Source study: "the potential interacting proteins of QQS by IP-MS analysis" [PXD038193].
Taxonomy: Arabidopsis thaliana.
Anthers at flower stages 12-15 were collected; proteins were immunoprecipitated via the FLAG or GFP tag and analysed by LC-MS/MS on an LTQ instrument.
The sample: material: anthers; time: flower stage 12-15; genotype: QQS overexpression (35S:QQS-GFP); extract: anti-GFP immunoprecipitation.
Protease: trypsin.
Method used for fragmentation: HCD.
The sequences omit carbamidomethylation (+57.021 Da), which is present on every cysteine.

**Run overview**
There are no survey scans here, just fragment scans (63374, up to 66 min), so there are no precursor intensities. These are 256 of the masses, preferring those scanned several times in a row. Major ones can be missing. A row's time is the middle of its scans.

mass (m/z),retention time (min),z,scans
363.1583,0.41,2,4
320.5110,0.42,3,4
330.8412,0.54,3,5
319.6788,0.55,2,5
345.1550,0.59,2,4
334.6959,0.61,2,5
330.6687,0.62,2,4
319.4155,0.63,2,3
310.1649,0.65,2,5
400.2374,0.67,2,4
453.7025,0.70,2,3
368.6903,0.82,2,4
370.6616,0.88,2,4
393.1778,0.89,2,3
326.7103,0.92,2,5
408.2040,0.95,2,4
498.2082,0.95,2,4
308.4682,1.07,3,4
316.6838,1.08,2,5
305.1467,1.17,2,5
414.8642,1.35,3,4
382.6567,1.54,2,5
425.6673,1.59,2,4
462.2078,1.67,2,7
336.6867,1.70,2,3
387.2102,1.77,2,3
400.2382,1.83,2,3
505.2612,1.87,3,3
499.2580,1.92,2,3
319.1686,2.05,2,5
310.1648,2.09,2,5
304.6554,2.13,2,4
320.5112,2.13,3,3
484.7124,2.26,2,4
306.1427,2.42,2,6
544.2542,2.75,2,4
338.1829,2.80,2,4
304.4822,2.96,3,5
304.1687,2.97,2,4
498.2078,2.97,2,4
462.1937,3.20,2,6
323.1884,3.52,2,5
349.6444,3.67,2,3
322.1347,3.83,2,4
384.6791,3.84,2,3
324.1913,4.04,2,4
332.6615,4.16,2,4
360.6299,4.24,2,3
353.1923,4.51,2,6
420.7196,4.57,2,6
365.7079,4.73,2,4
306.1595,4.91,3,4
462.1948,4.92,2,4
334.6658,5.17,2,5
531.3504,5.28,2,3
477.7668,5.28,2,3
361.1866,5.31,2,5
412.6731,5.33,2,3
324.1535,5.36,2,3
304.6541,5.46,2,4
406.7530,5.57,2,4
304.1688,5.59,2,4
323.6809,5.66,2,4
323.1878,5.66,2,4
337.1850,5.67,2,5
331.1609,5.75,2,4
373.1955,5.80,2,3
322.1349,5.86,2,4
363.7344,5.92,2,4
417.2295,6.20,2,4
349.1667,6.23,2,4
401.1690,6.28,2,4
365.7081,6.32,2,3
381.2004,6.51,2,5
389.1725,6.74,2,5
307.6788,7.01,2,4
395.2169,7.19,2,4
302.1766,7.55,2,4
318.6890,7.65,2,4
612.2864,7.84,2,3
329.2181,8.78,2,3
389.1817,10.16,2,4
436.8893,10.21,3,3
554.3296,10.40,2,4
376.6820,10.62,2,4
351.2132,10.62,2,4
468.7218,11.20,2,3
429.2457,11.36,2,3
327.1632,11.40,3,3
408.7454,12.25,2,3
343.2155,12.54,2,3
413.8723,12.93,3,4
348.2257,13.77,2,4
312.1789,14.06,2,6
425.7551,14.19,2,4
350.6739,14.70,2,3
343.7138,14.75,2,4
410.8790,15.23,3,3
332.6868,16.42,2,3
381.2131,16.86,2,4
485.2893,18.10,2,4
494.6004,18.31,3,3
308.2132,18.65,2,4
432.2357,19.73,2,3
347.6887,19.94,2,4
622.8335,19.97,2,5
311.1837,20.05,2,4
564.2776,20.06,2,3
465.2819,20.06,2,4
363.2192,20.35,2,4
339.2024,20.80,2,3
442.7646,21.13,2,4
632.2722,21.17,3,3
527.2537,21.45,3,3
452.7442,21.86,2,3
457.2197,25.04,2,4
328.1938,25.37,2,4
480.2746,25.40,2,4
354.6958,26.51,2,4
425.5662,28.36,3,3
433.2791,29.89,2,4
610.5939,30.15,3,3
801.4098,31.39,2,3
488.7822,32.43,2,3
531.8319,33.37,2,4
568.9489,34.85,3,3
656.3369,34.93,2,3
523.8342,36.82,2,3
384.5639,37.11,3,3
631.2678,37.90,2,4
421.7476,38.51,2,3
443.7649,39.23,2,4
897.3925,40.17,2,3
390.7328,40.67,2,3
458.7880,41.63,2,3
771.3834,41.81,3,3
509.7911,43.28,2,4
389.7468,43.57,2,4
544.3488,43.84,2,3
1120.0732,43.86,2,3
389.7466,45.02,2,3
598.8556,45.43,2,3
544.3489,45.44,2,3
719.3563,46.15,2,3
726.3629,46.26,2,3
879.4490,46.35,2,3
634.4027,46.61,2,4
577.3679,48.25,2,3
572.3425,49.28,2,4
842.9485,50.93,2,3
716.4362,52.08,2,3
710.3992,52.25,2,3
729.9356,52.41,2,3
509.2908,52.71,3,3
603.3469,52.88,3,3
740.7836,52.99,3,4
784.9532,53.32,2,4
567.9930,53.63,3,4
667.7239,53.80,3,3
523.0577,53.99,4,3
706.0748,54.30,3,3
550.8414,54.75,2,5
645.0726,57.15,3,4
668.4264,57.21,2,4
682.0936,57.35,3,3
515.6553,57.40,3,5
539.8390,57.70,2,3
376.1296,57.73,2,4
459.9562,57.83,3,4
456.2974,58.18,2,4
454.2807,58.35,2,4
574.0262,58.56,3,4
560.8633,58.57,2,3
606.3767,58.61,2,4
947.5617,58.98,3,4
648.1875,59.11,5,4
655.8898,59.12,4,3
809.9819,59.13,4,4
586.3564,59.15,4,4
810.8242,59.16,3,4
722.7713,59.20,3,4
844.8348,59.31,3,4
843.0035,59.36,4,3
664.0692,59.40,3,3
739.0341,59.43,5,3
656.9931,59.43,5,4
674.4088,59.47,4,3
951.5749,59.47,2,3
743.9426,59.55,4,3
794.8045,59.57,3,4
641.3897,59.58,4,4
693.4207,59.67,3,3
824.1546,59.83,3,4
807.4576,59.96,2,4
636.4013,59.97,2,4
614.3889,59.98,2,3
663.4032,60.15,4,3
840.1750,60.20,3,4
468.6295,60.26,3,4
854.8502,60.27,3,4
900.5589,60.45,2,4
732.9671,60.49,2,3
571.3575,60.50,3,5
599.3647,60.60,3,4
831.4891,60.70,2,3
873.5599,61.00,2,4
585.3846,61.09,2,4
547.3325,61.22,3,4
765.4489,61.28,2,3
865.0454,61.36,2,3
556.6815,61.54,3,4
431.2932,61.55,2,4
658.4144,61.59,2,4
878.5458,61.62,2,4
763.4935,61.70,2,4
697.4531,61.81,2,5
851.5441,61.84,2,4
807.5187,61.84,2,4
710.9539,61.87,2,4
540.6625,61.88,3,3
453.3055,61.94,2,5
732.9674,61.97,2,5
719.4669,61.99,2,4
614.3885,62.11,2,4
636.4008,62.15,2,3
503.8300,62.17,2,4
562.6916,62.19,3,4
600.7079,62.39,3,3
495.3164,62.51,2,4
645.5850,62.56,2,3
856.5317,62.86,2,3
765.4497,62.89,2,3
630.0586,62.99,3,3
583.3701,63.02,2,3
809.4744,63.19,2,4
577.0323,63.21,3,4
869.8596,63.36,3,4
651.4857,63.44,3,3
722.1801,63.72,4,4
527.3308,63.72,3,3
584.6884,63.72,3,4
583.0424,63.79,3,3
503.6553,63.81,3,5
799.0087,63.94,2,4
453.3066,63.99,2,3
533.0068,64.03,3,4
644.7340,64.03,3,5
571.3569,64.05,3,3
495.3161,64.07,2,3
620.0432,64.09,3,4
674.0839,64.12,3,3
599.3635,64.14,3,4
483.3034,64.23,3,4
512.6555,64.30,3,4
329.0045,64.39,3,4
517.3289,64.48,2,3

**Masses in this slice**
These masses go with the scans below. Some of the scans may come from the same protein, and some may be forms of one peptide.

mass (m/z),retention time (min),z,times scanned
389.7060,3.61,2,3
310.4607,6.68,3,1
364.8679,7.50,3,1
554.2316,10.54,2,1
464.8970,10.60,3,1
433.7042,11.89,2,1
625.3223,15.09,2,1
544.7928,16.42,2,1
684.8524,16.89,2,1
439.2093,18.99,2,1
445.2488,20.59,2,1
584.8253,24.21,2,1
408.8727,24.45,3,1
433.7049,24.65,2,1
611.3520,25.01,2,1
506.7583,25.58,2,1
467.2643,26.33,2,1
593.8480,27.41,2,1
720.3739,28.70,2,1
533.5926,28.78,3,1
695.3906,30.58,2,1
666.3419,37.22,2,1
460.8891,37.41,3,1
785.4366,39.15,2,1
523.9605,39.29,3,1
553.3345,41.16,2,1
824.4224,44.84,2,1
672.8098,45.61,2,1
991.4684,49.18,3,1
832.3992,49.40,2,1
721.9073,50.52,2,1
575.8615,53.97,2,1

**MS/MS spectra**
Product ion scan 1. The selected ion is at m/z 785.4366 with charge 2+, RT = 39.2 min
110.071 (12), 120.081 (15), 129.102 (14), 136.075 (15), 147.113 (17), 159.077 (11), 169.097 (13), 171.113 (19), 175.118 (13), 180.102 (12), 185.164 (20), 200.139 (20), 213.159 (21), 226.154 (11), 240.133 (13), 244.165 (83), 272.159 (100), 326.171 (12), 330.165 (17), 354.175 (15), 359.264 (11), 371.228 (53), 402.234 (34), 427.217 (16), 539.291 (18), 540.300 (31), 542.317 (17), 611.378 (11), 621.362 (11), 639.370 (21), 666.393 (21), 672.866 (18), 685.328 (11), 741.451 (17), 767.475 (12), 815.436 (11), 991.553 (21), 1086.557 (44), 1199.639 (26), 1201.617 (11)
Assignments:
147.113 → y1
402.234 → y4
539.291 → y5
815.436 → y7
1086.557 → y10
1199.639 → y11
159.077 → b2
272.159 → b3
371.228 → b4
129.102 → y1-H2O
200.139 → y2-H2O
244.165 → a3
171.113 → int(IG)
185.164 → int(IV-CO)
213.159 → int(IV)
110.071 → immonium H
136.075 → immonium Y
First choice: SAIVIGDVYIHPSAK, probability 99%

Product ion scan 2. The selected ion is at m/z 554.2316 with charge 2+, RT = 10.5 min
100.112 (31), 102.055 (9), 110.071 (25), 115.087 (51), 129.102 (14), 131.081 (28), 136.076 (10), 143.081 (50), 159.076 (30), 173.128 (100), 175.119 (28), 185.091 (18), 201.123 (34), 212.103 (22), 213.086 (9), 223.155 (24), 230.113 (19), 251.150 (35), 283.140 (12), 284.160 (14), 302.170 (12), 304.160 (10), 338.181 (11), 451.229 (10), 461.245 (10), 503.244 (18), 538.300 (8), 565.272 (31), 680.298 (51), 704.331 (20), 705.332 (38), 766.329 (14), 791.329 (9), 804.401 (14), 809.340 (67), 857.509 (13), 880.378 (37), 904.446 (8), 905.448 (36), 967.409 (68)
Assignments:
175.119 → y1
766.329 → y7
213.086 → b2
185.091 → a2
102.055 → immonium E
First choice: DPEGTAACMR, probability 90%

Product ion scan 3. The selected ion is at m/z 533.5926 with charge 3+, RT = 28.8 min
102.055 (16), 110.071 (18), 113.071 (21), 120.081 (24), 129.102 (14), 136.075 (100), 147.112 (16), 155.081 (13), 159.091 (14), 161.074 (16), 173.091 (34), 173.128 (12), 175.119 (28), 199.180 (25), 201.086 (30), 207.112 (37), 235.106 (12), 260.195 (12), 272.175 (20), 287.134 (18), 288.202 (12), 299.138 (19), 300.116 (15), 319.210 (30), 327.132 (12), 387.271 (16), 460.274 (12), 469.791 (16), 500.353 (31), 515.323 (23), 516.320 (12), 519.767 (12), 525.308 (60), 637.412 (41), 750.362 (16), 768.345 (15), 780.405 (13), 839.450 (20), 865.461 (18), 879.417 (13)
Assignments:
175.119 → y1
519.767 → y9^2
235.106 → b2
207.112 → a2
110.071 → immonium H
136.075 → immonium Y
First choice: AYYYLADHDIAQR, probability 90%

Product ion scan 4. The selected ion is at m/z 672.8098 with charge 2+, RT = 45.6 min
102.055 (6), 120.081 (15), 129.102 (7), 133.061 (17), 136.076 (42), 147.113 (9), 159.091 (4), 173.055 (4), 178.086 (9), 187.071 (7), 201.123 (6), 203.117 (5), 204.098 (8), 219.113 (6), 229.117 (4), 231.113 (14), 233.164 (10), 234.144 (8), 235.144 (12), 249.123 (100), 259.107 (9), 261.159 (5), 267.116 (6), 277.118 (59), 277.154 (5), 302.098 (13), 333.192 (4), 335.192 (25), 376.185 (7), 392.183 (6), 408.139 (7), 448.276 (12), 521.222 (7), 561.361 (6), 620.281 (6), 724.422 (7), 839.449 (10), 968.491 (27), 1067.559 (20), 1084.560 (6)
Assignments:
147.113 → y1
333.192 → y2
173.055 → b2
302.098 → b3
129.102 → y1-H2O
102.055 → immonium E
120.081 → immonium F
136.076 → immonium Y
159.091 → immonium W
First choice: DGEVVDFSYWK, probability 90%
Likely interfering peptide: DYVEDYLITSK, 2+, precursor 673.32. Ions: y2 234.144, y3 335.192, y4 448.276, y5 561.361, y6 724.422, y7 839.449, y8 968.491, y9 1067.559

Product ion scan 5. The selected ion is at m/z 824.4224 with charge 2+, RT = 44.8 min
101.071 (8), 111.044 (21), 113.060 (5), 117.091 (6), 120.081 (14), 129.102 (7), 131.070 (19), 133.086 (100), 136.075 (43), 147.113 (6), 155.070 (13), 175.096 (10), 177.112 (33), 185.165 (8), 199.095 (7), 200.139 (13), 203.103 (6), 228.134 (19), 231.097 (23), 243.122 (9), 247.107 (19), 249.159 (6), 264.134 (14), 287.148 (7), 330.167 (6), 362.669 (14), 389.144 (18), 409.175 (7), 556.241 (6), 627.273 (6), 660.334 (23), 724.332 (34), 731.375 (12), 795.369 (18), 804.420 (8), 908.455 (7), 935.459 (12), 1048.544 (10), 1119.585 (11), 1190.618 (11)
Assignments:
804.420 → y7
935.459 → y8
1048.544 → y9
1119.585 → y10
1190.618 → y11
231.097 → b2
330.167 → b3
203.103 → a2
101.071 → immonium Q
First choice: TEVQAALMNSDLLSR, probability 90%

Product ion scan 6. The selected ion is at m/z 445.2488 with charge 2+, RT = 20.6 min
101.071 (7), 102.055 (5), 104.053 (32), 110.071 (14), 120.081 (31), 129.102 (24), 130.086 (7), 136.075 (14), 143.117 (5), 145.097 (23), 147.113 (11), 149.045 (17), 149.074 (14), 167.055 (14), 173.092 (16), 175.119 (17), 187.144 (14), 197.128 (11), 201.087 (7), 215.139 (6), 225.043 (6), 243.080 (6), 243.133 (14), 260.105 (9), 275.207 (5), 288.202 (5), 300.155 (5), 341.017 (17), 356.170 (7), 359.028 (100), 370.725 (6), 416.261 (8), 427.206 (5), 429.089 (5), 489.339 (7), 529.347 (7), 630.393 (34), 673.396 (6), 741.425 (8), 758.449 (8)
Assignments:
175.119 → y1
288.202 → y2
416.261 → y3
529.347 → y4
630.393 → y5
758.449 → y6
260.105 → b2
741.425 → y6-NH3
370.725 → y6-H2O^2
243.080 → b2-NH3
101.071 → immonium Q
104.053 → immonium M
First choice: MQTLQLR, probability 99%

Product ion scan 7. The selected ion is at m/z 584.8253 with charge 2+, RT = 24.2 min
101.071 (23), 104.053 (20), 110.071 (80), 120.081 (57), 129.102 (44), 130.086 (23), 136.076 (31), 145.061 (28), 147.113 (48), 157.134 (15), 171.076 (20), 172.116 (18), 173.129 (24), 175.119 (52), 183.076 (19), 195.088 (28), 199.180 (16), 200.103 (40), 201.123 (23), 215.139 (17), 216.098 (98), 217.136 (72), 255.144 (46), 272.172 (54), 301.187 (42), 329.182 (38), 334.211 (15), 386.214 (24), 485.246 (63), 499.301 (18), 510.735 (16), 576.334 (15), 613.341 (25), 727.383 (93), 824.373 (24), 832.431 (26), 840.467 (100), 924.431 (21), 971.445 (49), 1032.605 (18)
Assignments:
175.119 → y1
272.172 → y2
386.214 → y3
499.301 → y4
613.341 → y5
727.383 → y6
840.467 → y7
145.061 → b2
216.098 → b3
329.182 → b4
255.144 → y2-NH3
301.187 → a4
First choice: SGAILNNINPR, probability 99%

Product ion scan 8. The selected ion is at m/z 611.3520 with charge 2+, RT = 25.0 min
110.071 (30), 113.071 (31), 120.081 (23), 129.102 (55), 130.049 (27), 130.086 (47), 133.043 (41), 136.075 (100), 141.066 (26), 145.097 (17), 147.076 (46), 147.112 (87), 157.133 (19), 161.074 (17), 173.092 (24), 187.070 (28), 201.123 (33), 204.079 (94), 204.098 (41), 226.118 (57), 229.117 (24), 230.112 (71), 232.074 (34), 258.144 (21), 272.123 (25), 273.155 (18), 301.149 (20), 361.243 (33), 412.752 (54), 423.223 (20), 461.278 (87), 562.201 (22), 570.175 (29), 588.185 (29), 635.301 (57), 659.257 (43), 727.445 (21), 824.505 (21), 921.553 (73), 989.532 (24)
Assignments:
727.445 → y7
824.505 → y8
412.752 → y8^2
921.553 → y9
461.278 → y9^2
173.092 → b2
230.112 → b3
301.149 → b4
145.097 → a2
273.155 → a4
226.118 → int(GAP)
First choice: TAGAPPPAAIISR, probability 90%

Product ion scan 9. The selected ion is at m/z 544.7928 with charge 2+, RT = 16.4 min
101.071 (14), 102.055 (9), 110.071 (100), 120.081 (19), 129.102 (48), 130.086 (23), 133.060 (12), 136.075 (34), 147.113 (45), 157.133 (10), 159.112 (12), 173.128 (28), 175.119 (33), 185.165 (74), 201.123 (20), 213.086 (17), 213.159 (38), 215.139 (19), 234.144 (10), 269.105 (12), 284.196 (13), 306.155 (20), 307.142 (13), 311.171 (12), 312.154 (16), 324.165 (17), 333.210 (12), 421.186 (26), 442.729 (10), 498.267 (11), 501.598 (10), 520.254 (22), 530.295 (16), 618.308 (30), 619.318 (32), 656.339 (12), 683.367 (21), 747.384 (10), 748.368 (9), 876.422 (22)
Assignments:
147.113 → y1
307.142 → y2
421.186 → y3
520.254 → y4
619.318 → y5
747.384 → y6
876.422 → y7
213.159 → b2
129.102 → y1-H2O
130.086 → y1-NH3
185.165 → a2
101.071 → immonium Q
102.055 → immonium E
First choice: VLEQVVNCK, probability 99%

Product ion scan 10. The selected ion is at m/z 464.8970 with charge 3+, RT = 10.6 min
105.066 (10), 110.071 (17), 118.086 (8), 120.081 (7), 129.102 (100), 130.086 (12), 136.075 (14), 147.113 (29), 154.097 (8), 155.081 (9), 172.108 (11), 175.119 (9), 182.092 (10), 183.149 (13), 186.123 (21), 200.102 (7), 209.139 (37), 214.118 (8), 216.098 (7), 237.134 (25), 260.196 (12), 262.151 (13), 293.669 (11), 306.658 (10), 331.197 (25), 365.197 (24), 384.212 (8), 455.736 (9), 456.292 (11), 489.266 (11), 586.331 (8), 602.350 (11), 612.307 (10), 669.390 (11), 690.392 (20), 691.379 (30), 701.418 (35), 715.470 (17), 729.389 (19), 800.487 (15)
Assignments:
175.119 → y1
690.392 → y6
216.098 → b2
136.075 → immonium Y
First choice: SQDEDKPVVYGR, probability 75%; alternatively TTGNGEETLDNLK via the M+1 peak, probability 15%

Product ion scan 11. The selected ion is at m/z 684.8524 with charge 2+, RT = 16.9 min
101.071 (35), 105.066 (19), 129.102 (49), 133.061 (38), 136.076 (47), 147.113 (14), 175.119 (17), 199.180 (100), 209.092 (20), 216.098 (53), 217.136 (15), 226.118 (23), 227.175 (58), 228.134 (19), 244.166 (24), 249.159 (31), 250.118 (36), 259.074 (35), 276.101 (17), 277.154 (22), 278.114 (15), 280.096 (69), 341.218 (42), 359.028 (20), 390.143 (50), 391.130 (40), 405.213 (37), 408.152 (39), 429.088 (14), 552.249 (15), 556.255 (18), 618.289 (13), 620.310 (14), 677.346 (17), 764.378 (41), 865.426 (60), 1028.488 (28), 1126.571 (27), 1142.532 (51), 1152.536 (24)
Assignments:
147.113 → y1
244.166 → y2
677.346 → y7
764.378 → y8
865.426 → y9
1028.488 → y10
1142.532 → y11
227.175 → b2
341.218 → b3
129.102 → y1-H2O
199.180 → a2
136.076 → immonium Y
First choice: ILNYTSGTTSSPK, probability 99%

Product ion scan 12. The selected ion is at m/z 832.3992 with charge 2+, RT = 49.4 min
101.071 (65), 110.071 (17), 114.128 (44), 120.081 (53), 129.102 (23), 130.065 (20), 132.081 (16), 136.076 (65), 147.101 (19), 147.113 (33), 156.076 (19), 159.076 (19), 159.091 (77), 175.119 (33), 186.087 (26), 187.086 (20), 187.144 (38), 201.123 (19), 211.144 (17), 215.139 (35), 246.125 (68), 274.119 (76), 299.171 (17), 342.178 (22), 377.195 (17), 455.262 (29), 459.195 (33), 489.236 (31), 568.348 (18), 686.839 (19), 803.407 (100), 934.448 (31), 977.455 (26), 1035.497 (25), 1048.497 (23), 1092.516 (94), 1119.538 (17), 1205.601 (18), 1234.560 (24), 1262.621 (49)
Assignments:
175.119 → y1
377.195 → y3
803.407 → y7
934.448 → y8
1035.497 → y9
1092.516 → y10
1205.601 → y11
1262.621 → y12
274.119 → b2
459.195 → b4
686.839 → y13-H2O^2
246.125 → a2
159.076 → int(GT)
186.087 → int(QG)
201.123 → int(SI)
299.171 → int(QGL)
101.071 → immonium Q
159.091 → immonium W
First choice: SWQGLGTMPSIEAMR, probability 99%

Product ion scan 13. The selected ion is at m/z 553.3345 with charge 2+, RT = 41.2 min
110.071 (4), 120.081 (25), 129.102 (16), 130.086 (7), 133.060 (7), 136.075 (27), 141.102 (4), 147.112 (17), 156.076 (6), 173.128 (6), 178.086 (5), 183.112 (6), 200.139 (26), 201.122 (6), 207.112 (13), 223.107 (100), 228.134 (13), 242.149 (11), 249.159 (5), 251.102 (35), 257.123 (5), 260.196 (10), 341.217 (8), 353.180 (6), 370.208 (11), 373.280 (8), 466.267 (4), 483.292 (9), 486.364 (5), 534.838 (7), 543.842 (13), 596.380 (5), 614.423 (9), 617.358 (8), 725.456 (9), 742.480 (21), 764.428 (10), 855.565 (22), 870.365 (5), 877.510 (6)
Assignments:
147.112 → y1
260.196 → y2
373.280 → y3
486.364 → y4
614.423 → y5
742.480 → y6
855.565 → y7
251.102 → b2
129.102 → y1-H2O
130.086 → y1-NH3
725.456 → y6-NH3
223.107 → a2
242.149 → int(IQ)
257.123 → int(QQ)
370.208 → int(IQQ)
483.292 → int(IQQI)
136.075 → immonium Y
First choice: SYIQQIILK, probability 99%

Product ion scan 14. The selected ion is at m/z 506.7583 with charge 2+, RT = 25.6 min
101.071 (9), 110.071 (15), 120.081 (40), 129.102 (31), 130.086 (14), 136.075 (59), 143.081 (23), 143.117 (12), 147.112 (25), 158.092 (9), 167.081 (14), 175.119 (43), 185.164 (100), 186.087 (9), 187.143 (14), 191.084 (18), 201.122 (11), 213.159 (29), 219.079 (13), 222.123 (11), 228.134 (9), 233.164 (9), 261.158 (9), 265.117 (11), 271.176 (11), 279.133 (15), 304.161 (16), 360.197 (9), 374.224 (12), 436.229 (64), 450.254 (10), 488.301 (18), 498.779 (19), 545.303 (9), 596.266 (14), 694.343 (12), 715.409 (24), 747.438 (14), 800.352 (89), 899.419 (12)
Assignments:
175.119 → y1
304.161 → y2
596.266 → y4
800.352 → y6
899.419 → y7
213.159 → b2
158.092 → y1-NH3
185.164 → a2
120.081 → immonium F
136.075 → immonium Y
First choice: LVGFYEER, probability 98%

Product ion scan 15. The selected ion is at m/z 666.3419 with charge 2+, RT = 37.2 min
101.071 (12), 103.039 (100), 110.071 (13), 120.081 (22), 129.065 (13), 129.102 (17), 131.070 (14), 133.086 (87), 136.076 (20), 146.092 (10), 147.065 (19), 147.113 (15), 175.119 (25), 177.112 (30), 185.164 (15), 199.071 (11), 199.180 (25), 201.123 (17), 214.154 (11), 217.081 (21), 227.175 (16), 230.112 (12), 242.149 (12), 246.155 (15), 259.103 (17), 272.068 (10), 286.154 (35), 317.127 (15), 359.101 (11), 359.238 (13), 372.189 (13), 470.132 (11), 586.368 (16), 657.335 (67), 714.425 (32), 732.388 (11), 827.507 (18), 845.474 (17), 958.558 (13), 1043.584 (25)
Assignments:
175.119 → y1
246.155 → y2
359.238 → y3
586.368 → y5
714.425 → y6
827.507 → y7
1043.584 → y9
272.068 → b2-NH3
359.101 → b3-NH3
101.071 → a1
657.335 → precursor-H2O^2
First choice: QCSEIQNLLAR, probability 99%

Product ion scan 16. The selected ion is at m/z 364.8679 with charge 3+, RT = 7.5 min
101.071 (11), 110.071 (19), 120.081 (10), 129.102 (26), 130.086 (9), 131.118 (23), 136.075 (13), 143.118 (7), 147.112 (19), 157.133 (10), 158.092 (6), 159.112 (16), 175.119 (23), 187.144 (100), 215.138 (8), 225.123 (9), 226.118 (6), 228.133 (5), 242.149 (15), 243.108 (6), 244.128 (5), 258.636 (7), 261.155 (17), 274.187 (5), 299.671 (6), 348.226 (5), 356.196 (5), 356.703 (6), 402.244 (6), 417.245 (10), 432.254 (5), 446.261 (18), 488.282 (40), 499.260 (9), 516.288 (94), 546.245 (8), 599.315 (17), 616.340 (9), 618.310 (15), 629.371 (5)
Assignments:
175.119 → y1
274.187 → y2
432.254 → y4
242.149 → b2
158.092 → y1-NH3
225.123 → b2-NH3
101.071 → immonium Q
110.071 → immonium H
First choice: IQHQGPGTVR, probability 90%

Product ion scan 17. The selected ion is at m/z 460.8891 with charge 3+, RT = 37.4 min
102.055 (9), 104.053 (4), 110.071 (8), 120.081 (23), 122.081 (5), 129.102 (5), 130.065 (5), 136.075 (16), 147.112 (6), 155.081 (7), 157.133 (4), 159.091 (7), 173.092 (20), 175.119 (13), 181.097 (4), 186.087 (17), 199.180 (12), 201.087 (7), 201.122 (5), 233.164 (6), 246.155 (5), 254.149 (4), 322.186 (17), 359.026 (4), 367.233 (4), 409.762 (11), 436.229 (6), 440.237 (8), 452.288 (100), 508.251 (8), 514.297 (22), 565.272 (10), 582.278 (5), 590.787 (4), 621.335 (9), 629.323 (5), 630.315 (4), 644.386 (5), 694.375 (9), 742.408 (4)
Assignments:
175.119 → y1
514.297 → y4
629.323 → y5
742.408 → y6
440.237 → y7^2
590.787 → y9^2
201.087 → b2
582.278 → y9-NH3^2
173.092 → a2
102.055 → immonium E
110.071 → immonium H
159.091 → immonium W
First choice: AEWDHLDPLER, probability 99%

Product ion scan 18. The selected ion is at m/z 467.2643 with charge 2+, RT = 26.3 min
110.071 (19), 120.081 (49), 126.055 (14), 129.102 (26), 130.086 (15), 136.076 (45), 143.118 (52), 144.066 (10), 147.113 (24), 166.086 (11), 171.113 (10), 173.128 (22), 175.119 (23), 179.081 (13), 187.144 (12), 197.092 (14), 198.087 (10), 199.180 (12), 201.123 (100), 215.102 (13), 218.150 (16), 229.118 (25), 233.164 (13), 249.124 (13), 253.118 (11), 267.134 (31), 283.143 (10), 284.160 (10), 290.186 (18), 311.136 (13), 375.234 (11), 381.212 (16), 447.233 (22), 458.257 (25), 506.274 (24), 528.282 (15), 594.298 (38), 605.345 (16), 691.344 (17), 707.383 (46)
Assignments:
175.119 → y1
375.234 → y3
506.274 → y4
605.345 → y5
198.087 → b2-H2O
458.257 → precursor-H2O^2
First choice: QSIVMSIR, probability 90%

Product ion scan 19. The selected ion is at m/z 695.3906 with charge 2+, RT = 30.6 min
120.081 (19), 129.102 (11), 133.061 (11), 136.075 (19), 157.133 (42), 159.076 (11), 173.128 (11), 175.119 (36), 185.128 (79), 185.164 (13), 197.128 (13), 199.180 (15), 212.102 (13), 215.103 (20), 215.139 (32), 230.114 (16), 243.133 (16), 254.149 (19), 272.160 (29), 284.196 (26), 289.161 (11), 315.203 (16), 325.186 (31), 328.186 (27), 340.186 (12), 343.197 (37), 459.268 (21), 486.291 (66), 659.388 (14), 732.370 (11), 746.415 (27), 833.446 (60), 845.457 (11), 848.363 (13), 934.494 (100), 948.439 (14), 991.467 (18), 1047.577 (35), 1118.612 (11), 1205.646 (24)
Assignments:
175.119 → y1
289.161 → y2
459.268 → y4
659.388 → y6
746.415 → y7
833.446 → y8
934.494 → y9
1047.577 → y10
1118.612 → y11
1205.646 → y12
185.128 → b2
272.160 → b3
343.197 → b4
254.149 → b3-H2O
325.186 → b4-H2O
157.133 → a2
315.203 → a4
159.076 → int(AS)
197.128 → int(LT-H2O)
212.102 → int(ASA-H2O)
215.139 → int(LT)
230.114 → int(ASA)
284.196 → int(LGI)
First choice: IASALTSSSLGINR, probability 99%

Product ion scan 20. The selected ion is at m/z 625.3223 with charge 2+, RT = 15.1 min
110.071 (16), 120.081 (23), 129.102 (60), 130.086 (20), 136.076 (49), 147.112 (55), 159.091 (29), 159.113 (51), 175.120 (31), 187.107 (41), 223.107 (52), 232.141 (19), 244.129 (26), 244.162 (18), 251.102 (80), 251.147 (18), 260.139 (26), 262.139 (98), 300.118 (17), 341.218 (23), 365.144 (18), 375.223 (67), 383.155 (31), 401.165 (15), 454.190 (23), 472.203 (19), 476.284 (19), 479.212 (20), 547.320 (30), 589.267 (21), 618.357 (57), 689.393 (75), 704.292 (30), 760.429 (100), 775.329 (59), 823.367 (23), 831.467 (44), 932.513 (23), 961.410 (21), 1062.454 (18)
Assignments:
175.120 → y1
476.284 → y4
547.320 → y5
618.357 → y6
689.393 → y7
760.429 → y8
831.467 → y9
932.513 → y10
300.118 → b3-H2O
401.165 → b4-H2O
472.203 → b5-H2O
244.129 → int(TAA)
First choice: ESTTAAAAASTIR, probability 99%

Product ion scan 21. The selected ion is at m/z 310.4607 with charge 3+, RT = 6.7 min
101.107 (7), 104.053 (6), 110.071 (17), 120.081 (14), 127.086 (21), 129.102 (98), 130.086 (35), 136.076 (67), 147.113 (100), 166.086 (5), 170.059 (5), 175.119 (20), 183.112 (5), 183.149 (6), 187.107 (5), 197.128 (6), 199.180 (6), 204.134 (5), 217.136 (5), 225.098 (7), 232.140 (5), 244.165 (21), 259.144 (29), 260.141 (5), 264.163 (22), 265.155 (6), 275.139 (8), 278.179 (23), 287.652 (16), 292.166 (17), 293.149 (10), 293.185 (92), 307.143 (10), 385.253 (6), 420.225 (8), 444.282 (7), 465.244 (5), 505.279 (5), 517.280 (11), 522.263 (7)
Assignments: none
First choice: not identified

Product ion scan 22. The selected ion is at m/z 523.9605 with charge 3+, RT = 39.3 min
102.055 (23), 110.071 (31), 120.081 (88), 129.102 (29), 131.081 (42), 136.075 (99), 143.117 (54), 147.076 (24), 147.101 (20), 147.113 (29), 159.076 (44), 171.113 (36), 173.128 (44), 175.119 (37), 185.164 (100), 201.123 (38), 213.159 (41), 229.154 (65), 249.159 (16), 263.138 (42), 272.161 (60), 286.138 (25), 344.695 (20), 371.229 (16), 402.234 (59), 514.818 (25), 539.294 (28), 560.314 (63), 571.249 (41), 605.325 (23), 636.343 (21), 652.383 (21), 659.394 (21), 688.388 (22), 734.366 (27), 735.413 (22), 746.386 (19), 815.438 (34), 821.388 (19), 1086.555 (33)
The same neutral mass as scan 1, at another charge and at about the same time. The peaks in common include scan 1's b2, b3, b4, y1, y4, y5, y7 and y10.
Assignments:
147.113 → y1
402.234 → y4
539.294 → y5
652.383 → y6
815.438 → y7
1086.555 → y10
159.076 → b2
272.161 → b3
371.229 → b4
129.102 → y1-H2O
201.123 → y2-NH3
131.081 → a2
286.138 → int(IGD)
110.071 → immonium H
136.075 → immonium Y
First choice: SAIVIGDVYIHPSAK, probability 99%

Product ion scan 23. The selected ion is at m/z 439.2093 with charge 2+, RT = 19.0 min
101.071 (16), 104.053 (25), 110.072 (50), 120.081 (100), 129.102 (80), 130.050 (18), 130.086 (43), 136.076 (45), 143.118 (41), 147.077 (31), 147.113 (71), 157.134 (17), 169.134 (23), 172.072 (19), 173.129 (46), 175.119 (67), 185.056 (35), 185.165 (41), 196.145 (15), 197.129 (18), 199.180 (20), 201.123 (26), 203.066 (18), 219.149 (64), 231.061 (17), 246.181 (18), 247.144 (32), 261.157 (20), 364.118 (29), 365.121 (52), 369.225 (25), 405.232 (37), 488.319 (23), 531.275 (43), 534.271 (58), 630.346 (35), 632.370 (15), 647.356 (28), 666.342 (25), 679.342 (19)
Assignments:
175.119 → y1
405.232 → y3
534.271 → y4
647.356 → y5
231.061 → b2
203.066 → a2
104.053 → immonium M
First choice: DDLEMVR, probability 98%

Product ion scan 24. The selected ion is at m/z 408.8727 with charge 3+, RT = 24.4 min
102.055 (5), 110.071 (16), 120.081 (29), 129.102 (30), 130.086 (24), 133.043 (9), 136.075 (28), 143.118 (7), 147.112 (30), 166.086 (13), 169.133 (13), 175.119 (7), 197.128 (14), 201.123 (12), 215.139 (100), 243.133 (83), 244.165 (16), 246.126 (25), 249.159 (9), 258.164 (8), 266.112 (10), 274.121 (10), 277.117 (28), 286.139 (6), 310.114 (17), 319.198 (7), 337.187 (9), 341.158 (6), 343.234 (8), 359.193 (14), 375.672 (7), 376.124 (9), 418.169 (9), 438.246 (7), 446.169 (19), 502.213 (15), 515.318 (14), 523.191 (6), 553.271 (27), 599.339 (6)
Assignments:
147.112 → y1
244.165 → y2
438.246 → y4
553.271 → y5
274.121 → b2
446.169 → b4
129.102 → y1-H2O
130.086 → y1-NH3
133.043 → a1
246.126 → a2
286.139 → int(IGD)
310.114 → int(DGH)
110.071 → immonium H
First choice: CIGDLIDGHPK, probability 99%

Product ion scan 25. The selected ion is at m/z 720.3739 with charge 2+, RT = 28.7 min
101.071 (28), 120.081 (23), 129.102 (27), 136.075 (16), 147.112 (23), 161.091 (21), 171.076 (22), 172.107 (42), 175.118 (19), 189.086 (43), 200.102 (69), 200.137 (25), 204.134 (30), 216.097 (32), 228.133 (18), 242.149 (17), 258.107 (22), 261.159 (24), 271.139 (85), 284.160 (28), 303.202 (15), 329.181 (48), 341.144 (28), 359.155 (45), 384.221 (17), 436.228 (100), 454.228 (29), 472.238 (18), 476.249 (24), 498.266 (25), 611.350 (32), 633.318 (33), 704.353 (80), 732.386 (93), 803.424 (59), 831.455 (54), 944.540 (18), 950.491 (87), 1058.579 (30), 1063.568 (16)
Assignments:
147.112 → y1
204.134 → y2
303.202 → y3
633.318 → y6
704.353 → y7
803.424 → y8
950.491 → y9
1063.568 → y10
189.086 → b2
129.102 → y1-H2O
171.076 → b2-H2O
258.107 → b3-H2O
359.155 → b4-H2O
472.238 → b5-H2O
161.091 → a2
101.071 → immonium Q
120.081 → immonium F
First choice: STSTLFVASDQVGK, probability 99%

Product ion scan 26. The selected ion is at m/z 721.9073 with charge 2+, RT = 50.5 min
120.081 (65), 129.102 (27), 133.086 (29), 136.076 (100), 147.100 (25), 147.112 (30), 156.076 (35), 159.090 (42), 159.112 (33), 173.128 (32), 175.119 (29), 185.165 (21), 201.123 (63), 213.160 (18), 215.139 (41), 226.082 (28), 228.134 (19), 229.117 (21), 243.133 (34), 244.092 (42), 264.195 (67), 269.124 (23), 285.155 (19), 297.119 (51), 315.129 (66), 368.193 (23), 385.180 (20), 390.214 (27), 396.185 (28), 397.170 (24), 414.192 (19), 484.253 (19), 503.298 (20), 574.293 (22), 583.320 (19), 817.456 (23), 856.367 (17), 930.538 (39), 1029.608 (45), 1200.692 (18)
Assignments:
147.112 → y1
390.214 → y3
503.298 → y4
817.456 → y7
930.538 → y8
1029.608 → y9
244.092 → b2
315.129 → b3
414.192 → b4
129.102 → y1-H2O
226.082 → b2-H2O
297.119 → b3-H2O
396.185 → b4-H2O
397.170 → b4-NH3
285.155 → int(NAV)
159.090 → immonium W
First choice: ENAVVINSIIGWK, probability 99%

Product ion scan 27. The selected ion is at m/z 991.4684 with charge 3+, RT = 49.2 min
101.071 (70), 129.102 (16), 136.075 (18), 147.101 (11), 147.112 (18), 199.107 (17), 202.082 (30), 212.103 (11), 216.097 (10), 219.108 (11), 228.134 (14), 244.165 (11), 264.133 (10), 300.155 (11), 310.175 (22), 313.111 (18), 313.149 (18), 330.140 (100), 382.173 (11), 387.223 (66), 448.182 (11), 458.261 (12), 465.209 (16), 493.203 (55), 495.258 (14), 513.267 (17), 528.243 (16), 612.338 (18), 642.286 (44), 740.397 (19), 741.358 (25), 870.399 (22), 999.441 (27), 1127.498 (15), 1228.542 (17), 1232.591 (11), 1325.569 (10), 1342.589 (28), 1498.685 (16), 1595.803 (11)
Assignments:
147.112 → y1
310.175 → y2
528.243 → y3
642.286 → y4
741.358 → y5
870.399 → y6
999.441 → y7
1127.498 → y8
1228.542 → y9
1342.589 → y10
1498.685 → y12
202.082 → b2
330.140 → b3
493.203 → b4
1232.591 → b11
129.102 → y1-H2O
1325.569 → y10-NH3
313.111 → b3-NH3
465.209 → a4
212.103 → int(PN)
216.097 → int(NT)
228.134 → int(VQ)
300.155 → int(IEG)
313.149 → int(PNT)
513.267 → int(PNTSL)
612.338 → int(PNTSLV)
101.071 → immonium Q
136.075 → immonium Y
First choice: SNQYPNTSLVQIEGVNTQEEVNW(diox)YK, probability 90%

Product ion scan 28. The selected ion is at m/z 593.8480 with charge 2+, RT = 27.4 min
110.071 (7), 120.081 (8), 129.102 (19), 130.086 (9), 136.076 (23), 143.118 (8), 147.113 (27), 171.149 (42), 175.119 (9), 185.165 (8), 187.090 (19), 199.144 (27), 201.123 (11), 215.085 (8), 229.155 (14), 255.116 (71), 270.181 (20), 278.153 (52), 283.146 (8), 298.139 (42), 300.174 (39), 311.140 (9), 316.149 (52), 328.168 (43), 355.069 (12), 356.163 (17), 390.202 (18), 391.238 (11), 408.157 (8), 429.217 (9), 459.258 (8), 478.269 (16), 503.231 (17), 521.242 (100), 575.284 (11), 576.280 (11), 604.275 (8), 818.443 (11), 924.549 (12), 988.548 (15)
Assignments:
147.113 → y1
459.258 → y5
818.443 → y8
988.548 → y10
199.144 → b2
270.181 → b3
129.102 → y1-H2O
130.086 → y1-NH3
924.549 → y10-CH4SO
171.149 → a2
First choice: VVAVIM(ox)VGGPTK, probability 90%

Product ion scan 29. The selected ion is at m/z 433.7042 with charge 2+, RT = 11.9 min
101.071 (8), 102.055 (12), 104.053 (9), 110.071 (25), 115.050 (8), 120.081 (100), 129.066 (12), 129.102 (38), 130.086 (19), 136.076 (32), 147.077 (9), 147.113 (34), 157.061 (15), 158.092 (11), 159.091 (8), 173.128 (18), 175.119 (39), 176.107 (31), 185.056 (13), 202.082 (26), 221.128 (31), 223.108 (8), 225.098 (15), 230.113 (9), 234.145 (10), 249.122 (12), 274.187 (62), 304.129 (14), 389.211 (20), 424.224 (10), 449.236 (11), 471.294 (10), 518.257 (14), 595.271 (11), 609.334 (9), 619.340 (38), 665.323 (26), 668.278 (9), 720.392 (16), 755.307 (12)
Assignments:
175.119 → y1
274.187 → y2
389.211 → y3
518.257 → y4
665.323 → y5
202.082 → b2
158.092 → y1-NH3
185.056 → b2-NH3
102.055 → immonium E
120.081 → immonium F
First choice: SNFEDVR, probability 98%

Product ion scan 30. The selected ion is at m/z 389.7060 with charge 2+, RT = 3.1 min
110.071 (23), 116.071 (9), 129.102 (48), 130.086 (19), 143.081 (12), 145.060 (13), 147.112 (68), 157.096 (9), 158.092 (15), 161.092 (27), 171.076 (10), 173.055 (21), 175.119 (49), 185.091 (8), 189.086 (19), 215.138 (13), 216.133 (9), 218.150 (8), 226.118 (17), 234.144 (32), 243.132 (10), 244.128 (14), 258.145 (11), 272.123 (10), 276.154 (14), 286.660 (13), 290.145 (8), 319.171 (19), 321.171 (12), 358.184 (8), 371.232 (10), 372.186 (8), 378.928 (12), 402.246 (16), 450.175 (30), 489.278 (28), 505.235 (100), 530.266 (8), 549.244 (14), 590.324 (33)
Assignments:
175.119 → y1
489.278 → y4
590.324 → y5
189.086 → b2
158.092 → y1-NH3
286.660 → y5-H2O^2
171.076 → b2-H2O
272.123 → b3-H2O
161.092 → a2
First choice: TSTNSIR, probability 45%

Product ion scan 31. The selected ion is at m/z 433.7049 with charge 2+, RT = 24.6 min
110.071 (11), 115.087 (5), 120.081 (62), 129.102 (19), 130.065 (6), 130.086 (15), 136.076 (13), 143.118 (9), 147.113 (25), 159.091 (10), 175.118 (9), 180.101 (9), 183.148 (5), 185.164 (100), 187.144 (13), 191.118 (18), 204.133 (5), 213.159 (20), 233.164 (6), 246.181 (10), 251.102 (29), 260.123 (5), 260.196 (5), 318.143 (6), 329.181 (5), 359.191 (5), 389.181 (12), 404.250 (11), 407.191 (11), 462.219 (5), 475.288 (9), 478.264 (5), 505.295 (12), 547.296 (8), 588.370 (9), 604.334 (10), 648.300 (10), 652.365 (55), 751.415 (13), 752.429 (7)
Assignments:
147.113 → y1
462.219 → y4
648.300 → y5
129.102 → y1-H2O
130.086 → y1-NH3
329.181 → y3-H2O
389.181 → y6-H2O^2
191.118 → a2
120.081 → immonium F
159.091 → immonium W
First choice: AFWDAEK, probability 75%

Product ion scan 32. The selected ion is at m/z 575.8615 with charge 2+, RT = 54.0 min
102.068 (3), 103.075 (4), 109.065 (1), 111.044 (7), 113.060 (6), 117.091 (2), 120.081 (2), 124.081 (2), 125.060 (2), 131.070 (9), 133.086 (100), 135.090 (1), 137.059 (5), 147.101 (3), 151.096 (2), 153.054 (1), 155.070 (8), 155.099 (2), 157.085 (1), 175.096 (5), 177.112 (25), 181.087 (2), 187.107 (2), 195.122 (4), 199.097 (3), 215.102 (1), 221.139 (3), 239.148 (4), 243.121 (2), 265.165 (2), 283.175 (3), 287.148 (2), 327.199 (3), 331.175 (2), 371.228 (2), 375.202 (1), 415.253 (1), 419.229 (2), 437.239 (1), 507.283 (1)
Assignments: none
First choice: no peptide assigned

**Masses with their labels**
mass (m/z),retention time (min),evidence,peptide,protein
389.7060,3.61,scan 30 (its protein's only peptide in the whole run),TSTNSIR (only a guess),"hypothetical protein (A0A7G2EH61), if the peptide is right (rests on one peptide)"
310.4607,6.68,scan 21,unknown,-
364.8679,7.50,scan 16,IQHQGPGTVR,VPS35B
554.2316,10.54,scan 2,DPEGTAACMR,AEE9
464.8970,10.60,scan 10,SQDEDKPVVYGR (uncertain),"Large ribosomal subunit protein uL29m (A0A5S9T5N7), if the peptide is right"
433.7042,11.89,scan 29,SNFEDVR,LTA3
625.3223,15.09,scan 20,ESTTAAAAASTIR,Large ribosomal subunit protein uL29m (A0A5S9T5N7)
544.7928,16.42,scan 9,VLEQVVNCK,VPS35B
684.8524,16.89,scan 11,ILNYTSGTTSSPK,AEE9
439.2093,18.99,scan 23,DDLEMVR,GC6
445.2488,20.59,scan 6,MQTLQLR,ACBP4
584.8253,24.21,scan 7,SGAILNNINPR,AEE9 (or a close relative)
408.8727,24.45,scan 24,CIGDLIDGHPK,GC6
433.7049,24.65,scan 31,AFWDAEK (uncertain),"LTA3, if the peptide is right"
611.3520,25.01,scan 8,TAGAPPPAAIISR,AEE9
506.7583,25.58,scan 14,LVGFYEER,Uncharacterized protein (A0A654EU67)
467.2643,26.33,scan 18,QSIVMSIR,SEC3A (or a close relative)
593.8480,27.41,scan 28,VVAVIM(ox)VGGPTK,Uncharacterized protein (A0A654EU67)
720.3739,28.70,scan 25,STSTLFVASDQVGK,hypothetical protein (A0A178UAU4)
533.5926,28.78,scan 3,AYYYLADHDIAQR,P58IPK
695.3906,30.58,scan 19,IASALTSSSLGINR,AEE9
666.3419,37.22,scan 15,QCSEIQNLLAR,GC6
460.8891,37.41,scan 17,AEWDHLDPLER,AEE9
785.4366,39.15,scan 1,SAIVIGDVYIHPSAK,Uncharacterized protein (A0A654EU67)
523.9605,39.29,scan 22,SAIVIGDVYIHPSAK,Uncharacterized protein (A0A654EU67)
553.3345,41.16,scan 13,SYIQQIILK,GC6
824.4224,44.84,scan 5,TEVQAALMNSDLLSR,GC6
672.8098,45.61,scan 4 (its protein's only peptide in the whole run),DGEVVDFSYWK,DCL (rests on one peptide)
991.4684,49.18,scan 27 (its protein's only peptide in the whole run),SNQYPNTSLVQIEGVNTQEEVNW(diox)YK,RPL35AC (or a close relative) (rests on one peptide)
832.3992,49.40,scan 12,SWQGLGTMPSIEAMR,ACBP4 (or a close relative)
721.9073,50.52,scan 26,ENAVVINSIIGWK,a variant or close relative of Uncharacterized protein (A0A654EU67)
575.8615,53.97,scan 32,unknown,-

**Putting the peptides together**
- Scans 1, 14, 22, 26 and 28: 4 peptides of Uncharacterized protein (AN1_LOCUS6532, A0A654EU67) or of its close relatives.
- Scans 2, 7, 8, 11, 17 and 19: 6 peptides of Probable acyl-activating enzyme 9 (AEE9, Q9LPK6). These scans cover residues 53-66, 90-100, 191-203, 306-318, 346-356 and 408-417 of its 550 residues. 1 of the peptides could also come from a close relative.
- Scans 5, 13, 15, 23 and 24: 5 peptides of Golgin candidate 6 (GC6, B0F9L4). These scans cover residues 81-87, 108-122, 344-354, 520-528 and 726-736 of its 914 residues.
- Scans 6 and 12: 2 peptides of Acyl-CoA-binding domain-containing protein 4 (ACBP4, Q9MA55). These scans cover residues 77-91 and 566-572 of its 668 residues. 1 of the peptides could also come from a close relative.
- Scans 9 and 16: 2 peptides of Vacuolar protein sorting-associated protein 35B (VPS35B, F4I0P8). These scans cover residues 194-203 and 243-251 of its 790 residues.